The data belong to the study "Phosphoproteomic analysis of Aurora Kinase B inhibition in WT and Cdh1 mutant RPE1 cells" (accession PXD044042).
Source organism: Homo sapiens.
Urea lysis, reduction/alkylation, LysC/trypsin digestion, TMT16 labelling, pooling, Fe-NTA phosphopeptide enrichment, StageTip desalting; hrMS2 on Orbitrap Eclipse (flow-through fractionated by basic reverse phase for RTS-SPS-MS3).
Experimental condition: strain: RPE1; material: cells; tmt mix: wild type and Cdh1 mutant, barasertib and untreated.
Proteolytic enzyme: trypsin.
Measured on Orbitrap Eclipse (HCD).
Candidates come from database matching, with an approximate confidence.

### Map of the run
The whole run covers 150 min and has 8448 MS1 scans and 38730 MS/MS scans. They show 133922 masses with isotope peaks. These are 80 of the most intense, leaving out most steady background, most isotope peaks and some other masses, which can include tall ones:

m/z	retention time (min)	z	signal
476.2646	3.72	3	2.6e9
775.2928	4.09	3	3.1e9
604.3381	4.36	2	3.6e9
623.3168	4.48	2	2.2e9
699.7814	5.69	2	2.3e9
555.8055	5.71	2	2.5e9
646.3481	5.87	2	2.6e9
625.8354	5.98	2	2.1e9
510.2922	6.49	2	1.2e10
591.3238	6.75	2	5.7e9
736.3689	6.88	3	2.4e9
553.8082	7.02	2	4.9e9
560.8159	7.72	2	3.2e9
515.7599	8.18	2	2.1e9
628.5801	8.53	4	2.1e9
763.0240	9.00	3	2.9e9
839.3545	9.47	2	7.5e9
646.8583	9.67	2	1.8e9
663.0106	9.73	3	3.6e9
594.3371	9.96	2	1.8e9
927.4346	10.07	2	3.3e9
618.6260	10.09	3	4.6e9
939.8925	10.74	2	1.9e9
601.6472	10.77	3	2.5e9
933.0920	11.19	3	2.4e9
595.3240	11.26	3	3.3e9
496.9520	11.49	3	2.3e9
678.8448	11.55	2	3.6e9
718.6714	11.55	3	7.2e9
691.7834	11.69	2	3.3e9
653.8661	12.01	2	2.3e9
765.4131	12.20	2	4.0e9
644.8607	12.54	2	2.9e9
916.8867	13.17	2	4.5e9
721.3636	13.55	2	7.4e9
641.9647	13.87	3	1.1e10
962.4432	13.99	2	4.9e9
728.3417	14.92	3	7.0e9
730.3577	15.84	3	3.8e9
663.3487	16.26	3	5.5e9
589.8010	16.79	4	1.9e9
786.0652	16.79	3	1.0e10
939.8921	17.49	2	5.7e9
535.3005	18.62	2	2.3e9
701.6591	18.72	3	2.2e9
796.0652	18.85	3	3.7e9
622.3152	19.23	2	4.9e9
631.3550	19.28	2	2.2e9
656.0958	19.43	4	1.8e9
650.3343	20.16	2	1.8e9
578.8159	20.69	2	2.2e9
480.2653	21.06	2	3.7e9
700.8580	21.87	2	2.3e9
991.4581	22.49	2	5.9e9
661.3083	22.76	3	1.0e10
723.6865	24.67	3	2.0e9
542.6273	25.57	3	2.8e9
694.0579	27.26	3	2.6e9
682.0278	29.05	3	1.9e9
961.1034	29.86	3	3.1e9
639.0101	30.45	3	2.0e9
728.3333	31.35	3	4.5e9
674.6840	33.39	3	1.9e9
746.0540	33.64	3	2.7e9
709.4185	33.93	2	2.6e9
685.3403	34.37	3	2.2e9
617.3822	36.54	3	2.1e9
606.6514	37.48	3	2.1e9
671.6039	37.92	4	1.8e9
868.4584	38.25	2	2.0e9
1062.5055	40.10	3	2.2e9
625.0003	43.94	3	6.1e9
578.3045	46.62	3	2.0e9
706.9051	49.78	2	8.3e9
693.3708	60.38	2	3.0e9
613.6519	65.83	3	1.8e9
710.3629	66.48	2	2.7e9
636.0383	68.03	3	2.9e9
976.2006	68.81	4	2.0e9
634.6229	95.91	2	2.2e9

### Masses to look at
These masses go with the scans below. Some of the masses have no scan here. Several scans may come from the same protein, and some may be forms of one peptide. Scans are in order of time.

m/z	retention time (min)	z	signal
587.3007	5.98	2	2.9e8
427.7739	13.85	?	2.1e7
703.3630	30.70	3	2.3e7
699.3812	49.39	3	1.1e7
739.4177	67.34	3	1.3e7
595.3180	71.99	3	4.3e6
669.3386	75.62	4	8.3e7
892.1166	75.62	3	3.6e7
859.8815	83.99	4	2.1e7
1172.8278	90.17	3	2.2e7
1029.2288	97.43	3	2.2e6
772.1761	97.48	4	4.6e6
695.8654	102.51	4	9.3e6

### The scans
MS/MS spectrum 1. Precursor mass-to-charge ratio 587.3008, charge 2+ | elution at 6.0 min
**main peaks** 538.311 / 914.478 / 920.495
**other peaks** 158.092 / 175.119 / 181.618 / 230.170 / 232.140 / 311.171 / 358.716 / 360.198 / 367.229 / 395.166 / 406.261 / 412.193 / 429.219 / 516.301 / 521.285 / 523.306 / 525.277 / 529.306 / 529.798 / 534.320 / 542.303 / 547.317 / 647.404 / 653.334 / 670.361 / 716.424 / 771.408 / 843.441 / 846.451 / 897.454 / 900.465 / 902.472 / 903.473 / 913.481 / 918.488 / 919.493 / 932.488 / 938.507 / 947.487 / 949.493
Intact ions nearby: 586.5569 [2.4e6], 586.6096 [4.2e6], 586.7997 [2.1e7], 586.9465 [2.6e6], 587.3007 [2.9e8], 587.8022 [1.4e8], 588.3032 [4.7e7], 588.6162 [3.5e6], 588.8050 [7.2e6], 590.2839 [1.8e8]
Interpretation: [TMTpro]-TQLS[Phospho]QGR 0.99
From: Protein LSM14 homolog A (LSM14A, Q8ND56)
Identified fragments:
175.119: y_1 +R
232.140: y_2 +G
360.198: y_3 +Q
406.261: b_1 +[TMTpro]-T
534.320: b_2 +Q
647.404: b_3 +L
158.092: y_1-NH3
429.219: y_4-H3PO4
542.303: y_5-H3PO4
670.361: y_6-H3PO4
716.424: b_4-H3PO4
538.311: p-H3PO4++

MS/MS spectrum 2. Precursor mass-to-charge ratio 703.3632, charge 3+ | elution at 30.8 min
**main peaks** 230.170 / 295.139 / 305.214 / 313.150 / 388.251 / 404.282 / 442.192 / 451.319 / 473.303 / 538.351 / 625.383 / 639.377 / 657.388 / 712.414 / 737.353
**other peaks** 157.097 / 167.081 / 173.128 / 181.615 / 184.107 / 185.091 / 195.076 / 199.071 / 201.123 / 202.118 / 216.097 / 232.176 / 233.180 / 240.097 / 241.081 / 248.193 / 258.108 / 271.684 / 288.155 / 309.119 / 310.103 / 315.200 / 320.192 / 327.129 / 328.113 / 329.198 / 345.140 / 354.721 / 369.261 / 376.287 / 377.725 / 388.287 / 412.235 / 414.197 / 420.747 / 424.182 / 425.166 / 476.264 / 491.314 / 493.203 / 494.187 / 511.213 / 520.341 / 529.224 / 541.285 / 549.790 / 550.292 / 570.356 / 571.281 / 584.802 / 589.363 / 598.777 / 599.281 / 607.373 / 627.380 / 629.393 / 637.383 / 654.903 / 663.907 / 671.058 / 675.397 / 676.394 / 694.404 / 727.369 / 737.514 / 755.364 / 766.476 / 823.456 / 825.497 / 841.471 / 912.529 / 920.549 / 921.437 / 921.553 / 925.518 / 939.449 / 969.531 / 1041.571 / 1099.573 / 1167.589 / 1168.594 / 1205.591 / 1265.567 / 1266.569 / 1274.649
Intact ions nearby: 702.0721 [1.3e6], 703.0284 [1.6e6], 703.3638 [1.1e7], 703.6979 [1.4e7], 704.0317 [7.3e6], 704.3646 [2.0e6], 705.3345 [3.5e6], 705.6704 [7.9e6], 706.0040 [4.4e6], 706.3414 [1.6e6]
Interpretation: [TMTpro]-VS[Phospho]PSPSQESLSSSK[TMTpro] 0.98
From: WD repeat-containing protein 44 (WDR44, Q5JSH3)
Identified fragments:
451.319: y_1 +K[TMTpro]
538.351: y_2 +S
625.383: y_3 +S
712.414: y_4 +S
825.497: y_5 +L
912.529: y_6 +S
1041.571: y_7 +E
404.282: b_1 +[TMTpro]-V
571.281: b_2 +S[Phospho]
755.364: b_4 +PS
939.449: b_6 +PS
520.341: y_2-H2O
607.373: y_3-H2O
694.404: y_4-H2O
473.303: b_2-H3PO4
570.356: b_3-H3PO4
657.388: b_4-H3PO4
737.353: b_4-H2O
841.471: b_6-H3PO4
921.437: b_6-H2O
969.531: b_7-H3PO4
1265.567: b_9-H2O
376.287: a_1
727.369: a_4
157.097: internal PS-CO
167.081: internal PS-H2O
173.128: internal SL-CO
185.091: internal PS
201.123: internal SL
216.097: internal SQ
240.097: internal QE-H2O
258.108: internal QE
288.155: internal SLS
295.139: internal PSQ-H2O
313.150: internal PSQ
327.129: internal SQE-H2O
345.140: internal SQE
442.192: internal PSQE
529.224: internal PSQES
305.214: cleaved tag

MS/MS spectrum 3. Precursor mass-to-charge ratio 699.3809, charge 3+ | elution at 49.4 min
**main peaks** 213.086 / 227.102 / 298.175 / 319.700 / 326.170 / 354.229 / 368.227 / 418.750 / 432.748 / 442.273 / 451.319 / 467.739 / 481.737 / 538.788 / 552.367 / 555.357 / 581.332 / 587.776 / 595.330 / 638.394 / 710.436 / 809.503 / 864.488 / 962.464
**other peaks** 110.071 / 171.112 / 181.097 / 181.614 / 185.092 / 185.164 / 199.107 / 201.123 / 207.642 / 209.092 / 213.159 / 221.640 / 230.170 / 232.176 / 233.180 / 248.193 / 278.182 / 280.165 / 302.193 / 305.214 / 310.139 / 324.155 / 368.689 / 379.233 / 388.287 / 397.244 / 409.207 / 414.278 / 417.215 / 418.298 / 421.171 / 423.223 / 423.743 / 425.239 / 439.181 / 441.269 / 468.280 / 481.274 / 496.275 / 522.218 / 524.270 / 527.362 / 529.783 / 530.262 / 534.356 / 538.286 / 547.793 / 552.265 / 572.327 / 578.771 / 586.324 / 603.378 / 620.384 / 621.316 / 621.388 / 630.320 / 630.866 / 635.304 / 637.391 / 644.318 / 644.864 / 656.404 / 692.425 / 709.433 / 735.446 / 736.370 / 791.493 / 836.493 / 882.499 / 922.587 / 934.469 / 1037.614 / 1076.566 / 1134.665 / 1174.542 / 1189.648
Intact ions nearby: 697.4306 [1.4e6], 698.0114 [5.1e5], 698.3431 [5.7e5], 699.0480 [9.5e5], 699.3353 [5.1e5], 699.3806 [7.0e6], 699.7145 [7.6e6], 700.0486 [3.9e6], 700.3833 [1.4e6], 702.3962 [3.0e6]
Interpretation: [TMTpro]-HLT[Phospho]PEPDIVASTK[TMTpro] 0.99
From: WD repeat-containing protein 44 (WDR44, Q5JSH3)
Identified fragments:
451.319: y_1 +K[TMTpro]
552.367: y_2 +T
710.436: y_4 +AS
809.503: y_5 +V
922.587: y_6 +I
1037.614: y_7 +D
1134.665: y_8 +P
442.273: b_1 +[TMTpro]-H
221.640: b_1++
555.357: b_2 +L
278.182: b_2++
736.370: b_3 +T[Phospho]
368.689: b_3++
417.215: b_4++ +P
962.464: b_5 +E
481.737: b_5++
530.262: b_6++ +P
1174.542: b_7 +D
587.776: b_7++
644.318: b_8++ +I
534.356: y_2-H2O
621.388: y_3-H2O
692.425: y_4-H2O
791.493: y_5-H2O
638.394: b_3-H3PO4
319.700: b_3-H3PO4++
735.446: b_4-H3PO4
368.227: b_4-H3PO4++
864.488: b_5-H3PO4
432.748: b_5-H3PO4++
481.274: b_6-H3PO4++
1076.566: b_7-H3PO4
538.788: b_7-H3PO4++
578.771: b_7-H2O++
1189.648: b_8-H3PO4
595.330: b_8-H3PO4++
644.864: b_9-H3PO4++
414.278: a_1
527.362: a_2
934.469: a_5
171.112: internal VA
185.092: internal PD-CO
185.164: internal IV-CO
199.107: internal PE-CO
209.092: internal PE-H2O
213.086: internal PD
213.159: internal IV
227.102: internal PE
324.155: internal PEP
326.170: internal PDI
425.239: internal PDIV
439.181: internal PEPD
496.275: internal PDIVA
552.265: internal PEPDI
110.071: imm H
305.214: cleaved tag

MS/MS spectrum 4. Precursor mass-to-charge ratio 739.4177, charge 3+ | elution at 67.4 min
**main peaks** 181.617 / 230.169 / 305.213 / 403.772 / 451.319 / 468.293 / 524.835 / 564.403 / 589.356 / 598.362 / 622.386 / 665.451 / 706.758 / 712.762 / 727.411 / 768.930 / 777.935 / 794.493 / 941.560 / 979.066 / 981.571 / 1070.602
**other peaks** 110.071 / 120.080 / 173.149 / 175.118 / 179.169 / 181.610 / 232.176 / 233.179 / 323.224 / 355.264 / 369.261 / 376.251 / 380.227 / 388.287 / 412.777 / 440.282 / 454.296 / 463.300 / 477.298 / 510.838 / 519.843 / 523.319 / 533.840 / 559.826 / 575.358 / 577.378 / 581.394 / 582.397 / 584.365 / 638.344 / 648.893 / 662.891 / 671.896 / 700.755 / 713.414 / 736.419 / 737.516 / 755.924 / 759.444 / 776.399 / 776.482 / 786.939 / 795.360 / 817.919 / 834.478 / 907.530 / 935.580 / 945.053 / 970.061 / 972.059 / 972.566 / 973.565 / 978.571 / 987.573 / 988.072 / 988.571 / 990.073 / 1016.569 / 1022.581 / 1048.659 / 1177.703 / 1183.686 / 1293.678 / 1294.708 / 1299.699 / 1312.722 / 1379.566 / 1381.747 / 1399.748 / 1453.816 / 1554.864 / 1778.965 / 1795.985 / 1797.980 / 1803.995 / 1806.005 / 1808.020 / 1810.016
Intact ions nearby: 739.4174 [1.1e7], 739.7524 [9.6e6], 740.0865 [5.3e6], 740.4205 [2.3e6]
Interpretation: [TMTpro]-K[TMTpro]S[Phospho]ELEFETLK[TMTpro] 0.99
From: WD repeat-containing protein 44 (WDR44, Q5JSH3)
Identified fragments:
451.319: y_1 +K[TMTpro]
564.403: y_2 +L
665.451: y_3 +T
794.493: y_4 +E
941.560: y_5 +F
1070.602: y_6 +E
1183.686: y_7 +L
1312.722: y_8 +E
737.516: b_1 +[TMTpro]-K[TMTpro]
369.261: b_1++
638.344: b_5++
776.399: b_7++ +FE
776.482: y_4-H2O
1294.708: y_8-H2O
1381.747: y_9-H3PO4
403.772: b_2-H3PO4++
935.580: b_3-H3PO4
468.293: b_3-H3PO4++
1048.659: b_4-H3PO4
524.835: b_4-H3PO4++
1177.703: b_5-H3PO4
589.356: b_5-H3PO4++
662.891: b_6-H3PO4++
1453.816: b_7-H3PO4
727.411: b_7-H3PO4++
1554.864: b_8-H3PO4
777.935: b_8-H3PO4++
817.919: b_8-H2O++
834.478: b_9-H3PO4++
706.758: p-H3PO4+++
120.080: imm F
305.213: cleaved tag

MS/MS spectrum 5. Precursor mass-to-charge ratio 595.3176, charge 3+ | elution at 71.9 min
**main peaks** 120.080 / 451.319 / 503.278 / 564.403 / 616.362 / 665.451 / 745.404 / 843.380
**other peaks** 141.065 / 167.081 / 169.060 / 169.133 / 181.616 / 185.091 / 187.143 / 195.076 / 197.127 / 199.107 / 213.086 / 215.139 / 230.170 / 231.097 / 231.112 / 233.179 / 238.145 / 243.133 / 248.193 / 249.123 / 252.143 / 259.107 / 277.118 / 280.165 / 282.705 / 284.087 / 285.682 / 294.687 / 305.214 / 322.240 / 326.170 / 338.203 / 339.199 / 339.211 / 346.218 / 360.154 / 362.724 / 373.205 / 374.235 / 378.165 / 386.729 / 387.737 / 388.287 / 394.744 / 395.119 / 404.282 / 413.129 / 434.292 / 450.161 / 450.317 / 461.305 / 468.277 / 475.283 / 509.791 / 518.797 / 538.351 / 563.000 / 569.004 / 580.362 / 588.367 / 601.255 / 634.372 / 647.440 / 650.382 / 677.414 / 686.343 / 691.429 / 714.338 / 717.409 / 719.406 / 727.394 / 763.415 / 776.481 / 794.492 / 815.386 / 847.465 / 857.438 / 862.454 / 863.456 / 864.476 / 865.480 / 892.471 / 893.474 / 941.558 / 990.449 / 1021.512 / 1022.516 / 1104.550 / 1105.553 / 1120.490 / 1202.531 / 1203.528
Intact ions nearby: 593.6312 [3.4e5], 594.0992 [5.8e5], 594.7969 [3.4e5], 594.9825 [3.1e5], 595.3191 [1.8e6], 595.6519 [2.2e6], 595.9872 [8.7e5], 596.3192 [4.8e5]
Against scan 4, this peptide measures about 432.30 Da lighter. Recurring here: that scan's y_1, y_2, y_3, y_4 and y_5.
Interpretation: [TMTpro]-S[Phospho]ELEFETLK[TMTpro] 0.99
From: WD repeat-containing protein 44 (WDR44, Q5JSH3)
Identified fragments:
451.319: y_1 +K[TMTpro]
564.403: y_2 +L
282.705: y_2++
665.451: y_3 +T
794.492: y_4 +E
941.558: y_5 +F
601.255: b_2 +[TMTpro]-S[Phospho]E
714.338: b_3 +L
843.380: b_4 +E
990.449: b_5 +F
434.292: y_1-NH3
647.440: y_3-H2O
776.481: y_4-H2O
503.278: b_2-H3PO4
616.362: b_3-H3PO4
745.404: b_4-H3PO4
892.471: b_5-H3PO4
1021.512: b_6-H3PO4
1202.531: b_7-H2O
686.343: a_3
815.386: a_4
187.143: internal TL-CO
197.127: internal TL-H2O
213.086: internal ET-H2O
215.139: internal TL
231.097: internal ET
243.133: internal EL
249.123: internal EF-CO
259.107: internal EF-H2O
277.118: internal EF
360.154: internal FET-H2O
378.165: internal FET
120.080: imm F
305.214: cleaved tag
1203.528: b_7-H2O isotope

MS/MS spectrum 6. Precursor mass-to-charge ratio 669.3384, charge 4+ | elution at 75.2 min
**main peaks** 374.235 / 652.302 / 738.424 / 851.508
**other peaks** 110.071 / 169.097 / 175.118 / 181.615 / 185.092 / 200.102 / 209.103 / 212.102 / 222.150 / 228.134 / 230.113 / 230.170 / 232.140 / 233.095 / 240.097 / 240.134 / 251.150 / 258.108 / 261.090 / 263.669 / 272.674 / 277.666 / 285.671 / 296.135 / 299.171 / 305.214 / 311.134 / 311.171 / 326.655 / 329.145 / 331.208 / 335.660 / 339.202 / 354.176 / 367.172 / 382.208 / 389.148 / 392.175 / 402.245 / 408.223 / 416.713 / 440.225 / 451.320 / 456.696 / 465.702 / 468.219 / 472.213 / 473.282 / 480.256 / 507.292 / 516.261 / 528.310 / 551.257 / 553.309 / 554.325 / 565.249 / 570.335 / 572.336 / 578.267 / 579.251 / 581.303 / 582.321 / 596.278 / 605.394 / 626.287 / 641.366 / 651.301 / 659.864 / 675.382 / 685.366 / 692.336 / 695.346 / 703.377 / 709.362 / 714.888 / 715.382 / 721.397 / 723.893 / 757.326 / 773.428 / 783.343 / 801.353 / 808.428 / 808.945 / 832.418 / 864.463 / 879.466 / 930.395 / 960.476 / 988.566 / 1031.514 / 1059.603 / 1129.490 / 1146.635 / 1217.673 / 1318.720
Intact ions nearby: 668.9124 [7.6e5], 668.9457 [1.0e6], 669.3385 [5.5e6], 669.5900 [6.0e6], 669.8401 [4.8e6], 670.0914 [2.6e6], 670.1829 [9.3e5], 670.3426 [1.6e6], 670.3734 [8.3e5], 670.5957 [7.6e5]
Interpretation: [TMTpro]-S[Phospho]PTMEQAVQTASAHLPAPAAVGR 0.99
From: Protein LSM14 homolog A (LSM14A, Q8ND56)
Identified fragments:
175.118: y_1 +R
232.140: y_2 +G
331.208: y_3 +V
402.245: y_4 +A
473.282: y_5 +A
570.335: y_6 +P
285.671: y_6++
641.366: y_7 +A
738.424: y_8 +P
851.508: y_9 +L
988.566: y_10 +H
1059.603: y_11 +A
1146.635: y_12 +S
1217.673: y_13 +A
1318.720: y_14 +T
659.864: y_14++
723.893: y_15++ +Q
773.428: y_16++ +V
808.945: y_17++ +A
582.321: y_18+++ +Q
472.213: b_1 +[TMTpro]-S[Phospho]
801.353: b_4 +PTM
930.395: b_5 +E
1129.490: b_7 +QA
553.309: y_6-NH3
721.397: y_8-NH3
714.888: y_15-H2O++
715.382: y_15-NH3++
864.463: y_18-NH3++
551.257: b_2-H2O
572.336: b_3-H3PO4
652.302: b_3-H2O
703.377: b_4-H3PO4
783.343: b_4-H2O
832.418: b_5-H3PO4
960.476: b_6-H3PO4
1031.514: b_7-H3PO4
169.097: internal PA
200.102: internal QA
209.103: internal AH
212.102: internal QT-H2O
228.134: internal VQ
230.113: internal QT
233.095: internal TM
240.097: internal EQ-H2O
240.134: internal APA
251.150: internal HL
258.108: internal EQ
261.090: internal ME
296.135: internal SAH
299.171: internal QAV
311.134: internal EQA-H2O
311.171: internal APAA
329.145: internal EQA
339.202: internal PAAV
367.172: internal ASAH
389.148: internal MEQ
408.223: internal PAPAA
507.292: internal PAPAAV
110.071: imm H
305.214: cleaved tag

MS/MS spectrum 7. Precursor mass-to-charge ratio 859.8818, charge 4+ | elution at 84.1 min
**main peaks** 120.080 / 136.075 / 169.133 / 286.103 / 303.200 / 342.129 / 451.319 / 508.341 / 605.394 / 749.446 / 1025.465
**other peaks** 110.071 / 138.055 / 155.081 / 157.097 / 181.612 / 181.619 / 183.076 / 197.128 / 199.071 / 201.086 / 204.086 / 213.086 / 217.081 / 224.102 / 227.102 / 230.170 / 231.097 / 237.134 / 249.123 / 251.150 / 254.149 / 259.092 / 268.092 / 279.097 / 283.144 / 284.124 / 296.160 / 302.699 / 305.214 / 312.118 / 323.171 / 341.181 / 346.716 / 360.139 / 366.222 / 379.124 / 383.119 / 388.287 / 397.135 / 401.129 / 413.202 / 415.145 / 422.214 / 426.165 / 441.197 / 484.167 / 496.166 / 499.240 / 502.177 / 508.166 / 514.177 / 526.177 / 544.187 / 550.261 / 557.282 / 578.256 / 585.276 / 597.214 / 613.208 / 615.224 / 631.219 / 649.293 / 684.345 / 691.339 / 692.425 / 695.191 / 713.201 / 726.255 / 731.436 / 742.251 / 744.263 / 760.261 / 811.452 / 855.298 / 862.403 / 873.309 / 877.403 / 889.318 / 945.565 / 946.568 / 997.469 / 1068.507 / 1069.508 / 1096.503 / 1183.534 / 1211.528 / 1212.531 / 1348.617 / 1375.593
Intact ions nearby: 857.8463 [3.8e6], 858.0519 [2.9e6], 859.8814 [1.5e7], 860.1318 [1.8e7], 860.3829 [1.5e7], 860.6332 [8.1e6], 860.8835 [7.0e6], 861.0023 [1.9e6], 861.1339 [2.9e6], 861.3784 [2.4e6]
Interpretation: [Acetyl]-ASES[Phospho]DTEEFYDAPEDVHLGGGYPVGSPGK[TMTpro] 0.65; or [Acetyl]-AS[Phospho]ESDTEEFYDAPEDVHLGGGYPVGSPGK[TMTpro] 0.20; or [Acetyl]-ASESDT[Phospho]EEFYDAPEDVHLGGGYPVGSPGK[TMTpro] 0.05
The doubt is over which residue is modified.
From: WD repeat-containing protein 44 (WDR44, Q5JSH3)
Identified fragments under the best match:
451.319: y_1 +K[TMTpro]
508.341: y_2 +G
605.394: y_3 +P
303.200: y_3++
692.425: y_4 +S
346.716: y_4++
749.446: y_5 +G
945.565: y_7 +PV
201.086: b_2 +[Acetyl]-AS
713.201: b_6
731.436: y_5-H2O
366.222: y_5-H2O++
183.076: b_2-H2O
312.118: b_3-H2O
514.177: b_5-H3PO4
615.224: b_6-H3PO4
695.191: b_6-H2O
744.263: b_7-H3PO4
873.309: b_8-H3PO4
155.081: internal PG
157.097: internal VG
169.133: internal PV-CO
197.128: internal PV
199.071: internal SE-H2O
213.086: internal TE-H2O
217.081: internal SE
227.102: internal PE
231.097: internal TE
237.134: internal VH
251.150: internal HL
254.149: internal PVG
259.092: internal EE
279.097: internal YD
284.124: internal DAP
341.181: internal PVGS
342.129: internal PED
360.139: internal TEE
426.165: internal FYD
441.197: internal PEDV
578.256: internal PEDVH
691.339: internal PEDVHL
110.071: imm H
120.080: imm F
136.075: imm Y
305.214: cleaved tag

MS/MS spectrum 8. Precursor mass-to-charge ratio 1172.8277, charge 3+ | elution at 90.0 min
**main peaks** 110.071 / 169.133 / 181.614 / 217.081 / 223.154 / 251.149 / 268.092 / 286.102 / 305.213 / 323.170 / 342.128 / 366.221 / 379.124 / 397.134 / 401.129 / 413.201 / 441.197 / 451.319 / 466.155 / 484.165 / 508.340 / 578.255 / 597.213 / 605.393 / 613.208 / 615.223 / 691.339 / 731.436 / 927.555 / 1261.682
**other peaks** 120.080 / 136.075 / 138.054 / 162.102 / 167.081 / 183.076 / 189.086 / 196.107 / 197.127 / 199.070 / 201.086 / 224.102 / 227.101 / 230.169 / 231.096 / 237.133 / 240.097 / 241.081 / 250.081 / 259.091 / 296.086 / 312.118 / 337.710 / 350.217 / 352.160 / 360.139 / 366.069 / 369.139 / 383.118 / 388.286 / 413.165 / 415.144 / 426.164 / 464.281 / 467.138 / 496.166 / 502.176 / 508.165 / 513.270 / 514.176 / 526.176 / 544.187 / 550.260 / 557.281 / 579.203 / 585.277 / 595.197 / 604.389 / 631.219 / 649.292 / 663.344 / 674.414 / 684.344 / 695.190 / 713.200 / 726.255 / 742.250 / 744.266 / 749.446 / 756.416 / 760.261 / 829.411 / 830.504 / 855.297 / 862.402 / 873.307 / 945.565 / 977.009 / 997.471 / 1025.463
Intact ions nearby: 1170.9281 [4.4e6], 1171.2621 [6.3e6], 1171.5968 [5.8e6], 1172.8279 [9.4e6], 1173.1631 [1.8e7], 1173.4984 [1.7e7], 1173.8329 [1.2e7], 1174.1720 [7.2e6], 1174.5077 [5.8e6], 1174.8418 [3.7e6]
Interpretation: [Acetyl]-ASES[Phospho]DTEEFYDAPEDVHLGGGYPVGS[Phospho]PGK[TMTpro] 0.65; or [Acetyl]-AS[Phospho]ESDTEEFYDAPEDVHLGGGYPVGS[Phospho]PGK[TMTpro] 0.25; or [Acetyl]-ASESDT[Phospho]EEFYDAPEDVHLGGGYPVGS[Phospho]PGK[TMTpro] 0.05
The doubt is over which residue is modified.
From: WD repeat-containing protein 44 (WDR44, Q5JSH3)
Identified fragments under the best match:
451.319: y_1 +K[TMTpro]
508.340: y_2 +G
605.393: y_3 +P
829.411: y_5 +GS[Phospho]
513.270: y_7++ +PV
201.086: b_2 +[Acetyl]-AS
713.200: b_6
674.414: y_4-H3PO4
337.710: y_4-H3PO4++
731.436: y_5-H3PO4
366.221: y_5-H3PO4++
830.504: y_6-H3PO4
927.555: y_7-H3PO4
464.281: y_7-H3PO4++
1261.682: y_11-H3PO4
756.416: y_13-H3PO4++
183.076: b_2-H2O
312.118: b_3-H2O
514.176: b_5-H3PO4
615.223: b_6-H3PO4
695.190: b_6-H2O
744.266: b_7-H3PO4
873.307: b_8-H3PO4
342.128: internal PED
350.217: internal VHL
352.160: internal DVH
360.139: internal TEE
413.165: internal DAPE
426.164: internal FYD
441.197: internal PEDV
578.255: internal PEDVH
691.339: internal PEDVHL
110.071: imm H
120.080: imm F
136.075: imm Y
305.213: cleaved tag

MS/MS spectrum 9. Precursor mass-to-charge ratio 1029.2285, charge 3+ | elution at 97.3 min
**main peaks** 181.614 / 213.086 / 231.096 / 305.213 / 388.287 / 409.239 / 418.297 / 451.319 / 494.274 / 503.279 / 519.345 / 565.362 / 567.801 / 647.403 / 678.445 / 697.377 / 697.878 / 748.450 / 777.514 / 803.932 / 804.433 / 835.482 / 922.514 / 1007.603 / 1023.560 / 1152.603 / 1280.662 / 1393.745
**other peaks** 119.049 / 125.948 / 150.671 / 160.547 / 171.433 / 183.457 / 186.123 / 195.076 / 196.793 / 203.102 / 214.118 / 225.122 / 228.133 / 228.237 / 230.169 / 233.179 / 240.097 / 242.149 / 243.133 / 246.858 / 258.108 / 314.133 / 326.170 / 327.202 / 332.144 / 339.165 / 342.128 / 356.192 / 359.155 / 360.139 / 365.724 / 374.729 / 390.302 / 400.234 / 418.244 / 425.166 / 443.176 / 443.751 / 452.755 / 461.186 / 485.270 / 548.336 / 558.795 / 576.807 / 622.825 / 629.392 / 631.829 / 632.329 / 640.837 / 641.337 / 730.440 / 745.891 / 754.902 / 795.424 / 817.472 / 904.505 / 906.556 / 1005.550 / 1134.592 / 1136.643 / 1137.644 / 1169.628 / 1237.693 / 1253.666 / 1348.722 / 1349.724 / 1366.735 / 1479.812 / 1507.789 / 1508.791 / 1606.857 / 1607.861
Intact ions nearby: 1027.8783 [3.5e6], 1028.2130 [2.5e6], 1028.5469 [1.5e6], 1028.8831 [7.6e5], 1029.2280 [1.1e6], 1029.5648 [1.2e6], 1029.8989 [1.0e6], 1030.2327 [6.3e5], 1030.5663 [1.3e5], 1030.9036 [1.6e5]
Interpretation: [TMTpro]-LTQTSSTEQLNVLETETEVLNK[TMTpro] 0.99
From: WD repeat-containing protein 44 (WDR44, Q5JSH3)
Identified fragments:
451.319: y_1 +K[TMTpro]
565.362: y_2 +N
678.445: y_3 +L
777.514: y_4 +V
906.556: y_5 +E
1007.603: y_6 +T
1136.643: y_7 +E
1237.693: y_8 +T
1366.735: y_9 +E
1479.812: y_10 +L
418.297: b_1 +[TMTpro]-L
519.345: b_2 +T
647.403: b_3 +Q
748.450: b_4 +T
835.482: b_5 +S
922.514: b_6 +S
1023.560: b_7 +T
1152.603: b_8 +E
1280.662: b_9 +Q
1393.745: b_10 +L
1507.789: b_11 +N
1606.857: b_12 +V
548.336: y_2-NH3
1348.722: y_9-H2O
629.392: b_3-H2O
730.440: b_4-H2O
817.472: b_5-H2O
904.505: b_6-H2O
1005.550: b_7-H2O
1134.592: b_8-H2O
390.302: a_1
186.123: internal NV-CO
203.102: internal TE-CO
213.086: internal TE-H2O
214.118: internal NV
225.122: internal LE-H2O
228.133: internal LN
231.096: internal TE
240.097: internal EQ-H2O
242.149: internal QL
243.133: internal LE
258.108: internal EQ
314.133: internal TET-H2O
327.202: internal LNV
332.144: internal TET
342.128: internal ETE-H2O
356.192: internal QLN
359.155: internal TEQ
360.139: internal ETE
461.186: internal ETET
305.213: cleaved tag
1137.644: y_7 isotope
1349.724: y_9-H2O isotope
1508.791: b_11 isotope
1607.861: b_12 isotope

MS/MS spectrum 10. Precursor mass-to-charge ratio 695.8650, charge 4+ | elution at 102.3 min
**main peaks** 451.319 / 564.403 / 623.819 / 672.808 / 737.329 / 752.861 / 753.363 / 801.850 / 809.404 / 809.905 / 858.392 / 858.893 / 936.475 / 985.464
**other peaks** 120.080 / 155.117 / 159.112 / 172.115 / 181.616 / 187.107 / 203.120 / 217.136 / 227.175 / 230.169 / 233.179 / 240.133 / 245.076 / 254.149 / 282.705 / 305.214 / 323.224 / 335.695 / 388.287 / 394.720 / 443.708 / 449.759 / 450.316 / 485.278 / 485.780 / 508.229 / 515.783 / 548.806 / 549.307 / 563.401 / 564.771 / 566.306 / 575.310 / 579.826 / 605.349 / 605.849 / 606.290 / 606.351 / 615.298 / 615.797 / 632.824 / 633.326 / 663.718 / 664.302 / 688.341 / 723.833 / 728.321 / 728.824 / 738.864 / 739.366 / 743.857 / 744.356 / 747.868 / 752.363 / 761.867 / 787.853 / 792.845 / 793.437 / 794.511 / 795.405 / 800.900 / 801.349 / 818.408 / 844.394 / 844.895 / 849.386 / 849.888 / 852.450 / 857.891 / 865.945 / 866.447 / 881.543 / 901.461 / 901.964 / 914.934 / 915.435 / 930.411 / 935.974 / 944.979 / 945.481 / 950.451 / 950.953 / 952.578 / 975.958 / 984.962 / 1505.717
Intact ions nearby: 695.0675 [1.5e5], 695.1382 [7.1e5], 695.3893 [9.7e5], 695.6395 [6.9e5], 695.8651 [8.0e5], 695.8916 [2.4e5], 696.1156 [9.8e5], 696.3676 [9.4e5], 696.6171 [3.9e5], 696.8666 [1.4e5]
Interpretation: [TMTpro]-S[Phospho]NSGRELTDEEILASVMIK[TMTpro] 0.70; or [TMTpro]-SNS[Phospho]GRELTDEEILASVMIK[TMTpro] 0.30
The doubt is over which residue is modified.
From: WD repeat-containing protein 44 (WDR44, Q5JSH3)
Identified fragments under the best match:
451.319: y_1 +K[TMTpro]
564.403: y_2 +I
282.705: y_2++
794.511: y_4 +VM
881.543: y_5 +S
952.578: y_6 +A
443.708: b_5++
508.229: b_6++ +E
564.771: b_7++ +L
615.298: b_8++ +T
672.808: b_9++ +D
737.329: b_10++ +E
801.850: b_11++ +E
858.392: b_12++ +I
914.934: b_13++ +L
950.451: b_14++ +A
575.310: b_3-H3PO4
394.720: b_5-H3PO4++
515.783: b_7-H3PO4++
566.306: b_8-H3PO4++
606.290: b_8-H2O++
623.819: b_9-H3PO4++
688.341: b_10-H3PO4++
728.321: b_10-H2O++
752.861: b_11-H3PO4++
792.845: b_11-H2O++
809.404: b_12-H3PO4++
849.386: b_12-H2O++
865.945: b_13-H3PO4++
901.461: b_14-H3PO4++
944.979: b_15-H3PO4++
984.962: b_15-H2O++
985.464: b_15-NH3++
159.112: internal SV-CO
187.107: internal SV
227.175: internal IL
245.076: internal DE
305.214: cleaved tag
615.797: b_8++ isotope
728.824: b_10-H2O++ isotope
753.363: b_11-H3PO4++ isotope
809.905: b_12-H3PO4++ isotope
849.888: b_12-H2O++ isotope
858.893: b_12++ isotope
901.964: b_14-H3PO4++ isotope
915.435: b_13++ isotope

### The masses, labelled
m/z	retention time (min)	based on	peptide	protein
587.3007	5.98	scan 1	[TMTpro]-TQLS[Phospho]QGR	LSM14A
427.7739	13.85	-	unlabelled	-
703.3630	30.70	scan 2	[TMTpro]-VS[Phospho]PSPSQESLSSSK[TMTpro]	WDR44
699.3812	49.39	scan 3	[TMTpro]-HLT[Phospho]PEPDIVASTK[TMTpro]	WDR44
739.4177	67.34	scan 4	[TMTpro]-K[TMTpro]S[Phospho]ELEFETLK[TMTpro]	WDR44
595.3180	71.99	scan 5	[TMTpro]-S[Phospho]ELEFETLK[TMTpro]	WDR44
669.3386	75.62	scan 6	[TMTpro]-S[Phospho]PTMEQAVQTASAHLPAPAAVGR	LSM14A
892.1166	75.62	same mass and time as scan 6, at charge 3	[TMTpro]-S[Phospho]PTMEQAVQTASAHLPAPAAVGR	LSM14A
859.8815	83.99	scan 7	[Acetyl]-ASES[Phospho]DTEEFYDAPEDVHLGGGYPVGSPGK[TMTpro] (site uncertain)	WDR44
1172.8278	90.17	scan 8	[Acetyl]-ASES[Phospho]DTEEFYDAPEDVHLGGGYPVGS[Phospho]PGK[TMTpro] (site uncertain)	WDR44
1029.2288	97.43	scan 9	[TMTpro]-LTQTSSTEQLNVLETETEVLNK[TMTpro]	WDR44
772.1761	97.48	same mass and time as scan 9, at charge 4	[TMTpro]-LTQTSSTEQLNVLETETEVLNK[TMTpro]	WDR44
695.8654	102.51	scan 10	[TMTpro]-S[Phospho]NSGRELTDEEILASVMIK[TMTpro] (site uncertain)	WDR44

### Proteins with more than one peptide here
- Scans 1 and 6: 2 peptides of Protein LSM14 homolog A (LSM14A, Q8ND56). These scans cover residues 175-181 and 192-214 of its 463 residues.
- Scans 2, 3, 4, 5, 7, 8, 9 and 10: 7 peptides of WD repeat-containing protein 44 (WDR44, Q5JSH3). These scans cover residues 2-30, 157-178, 217-229, 261-270, 342-360 and 560-573 of its 913 residues.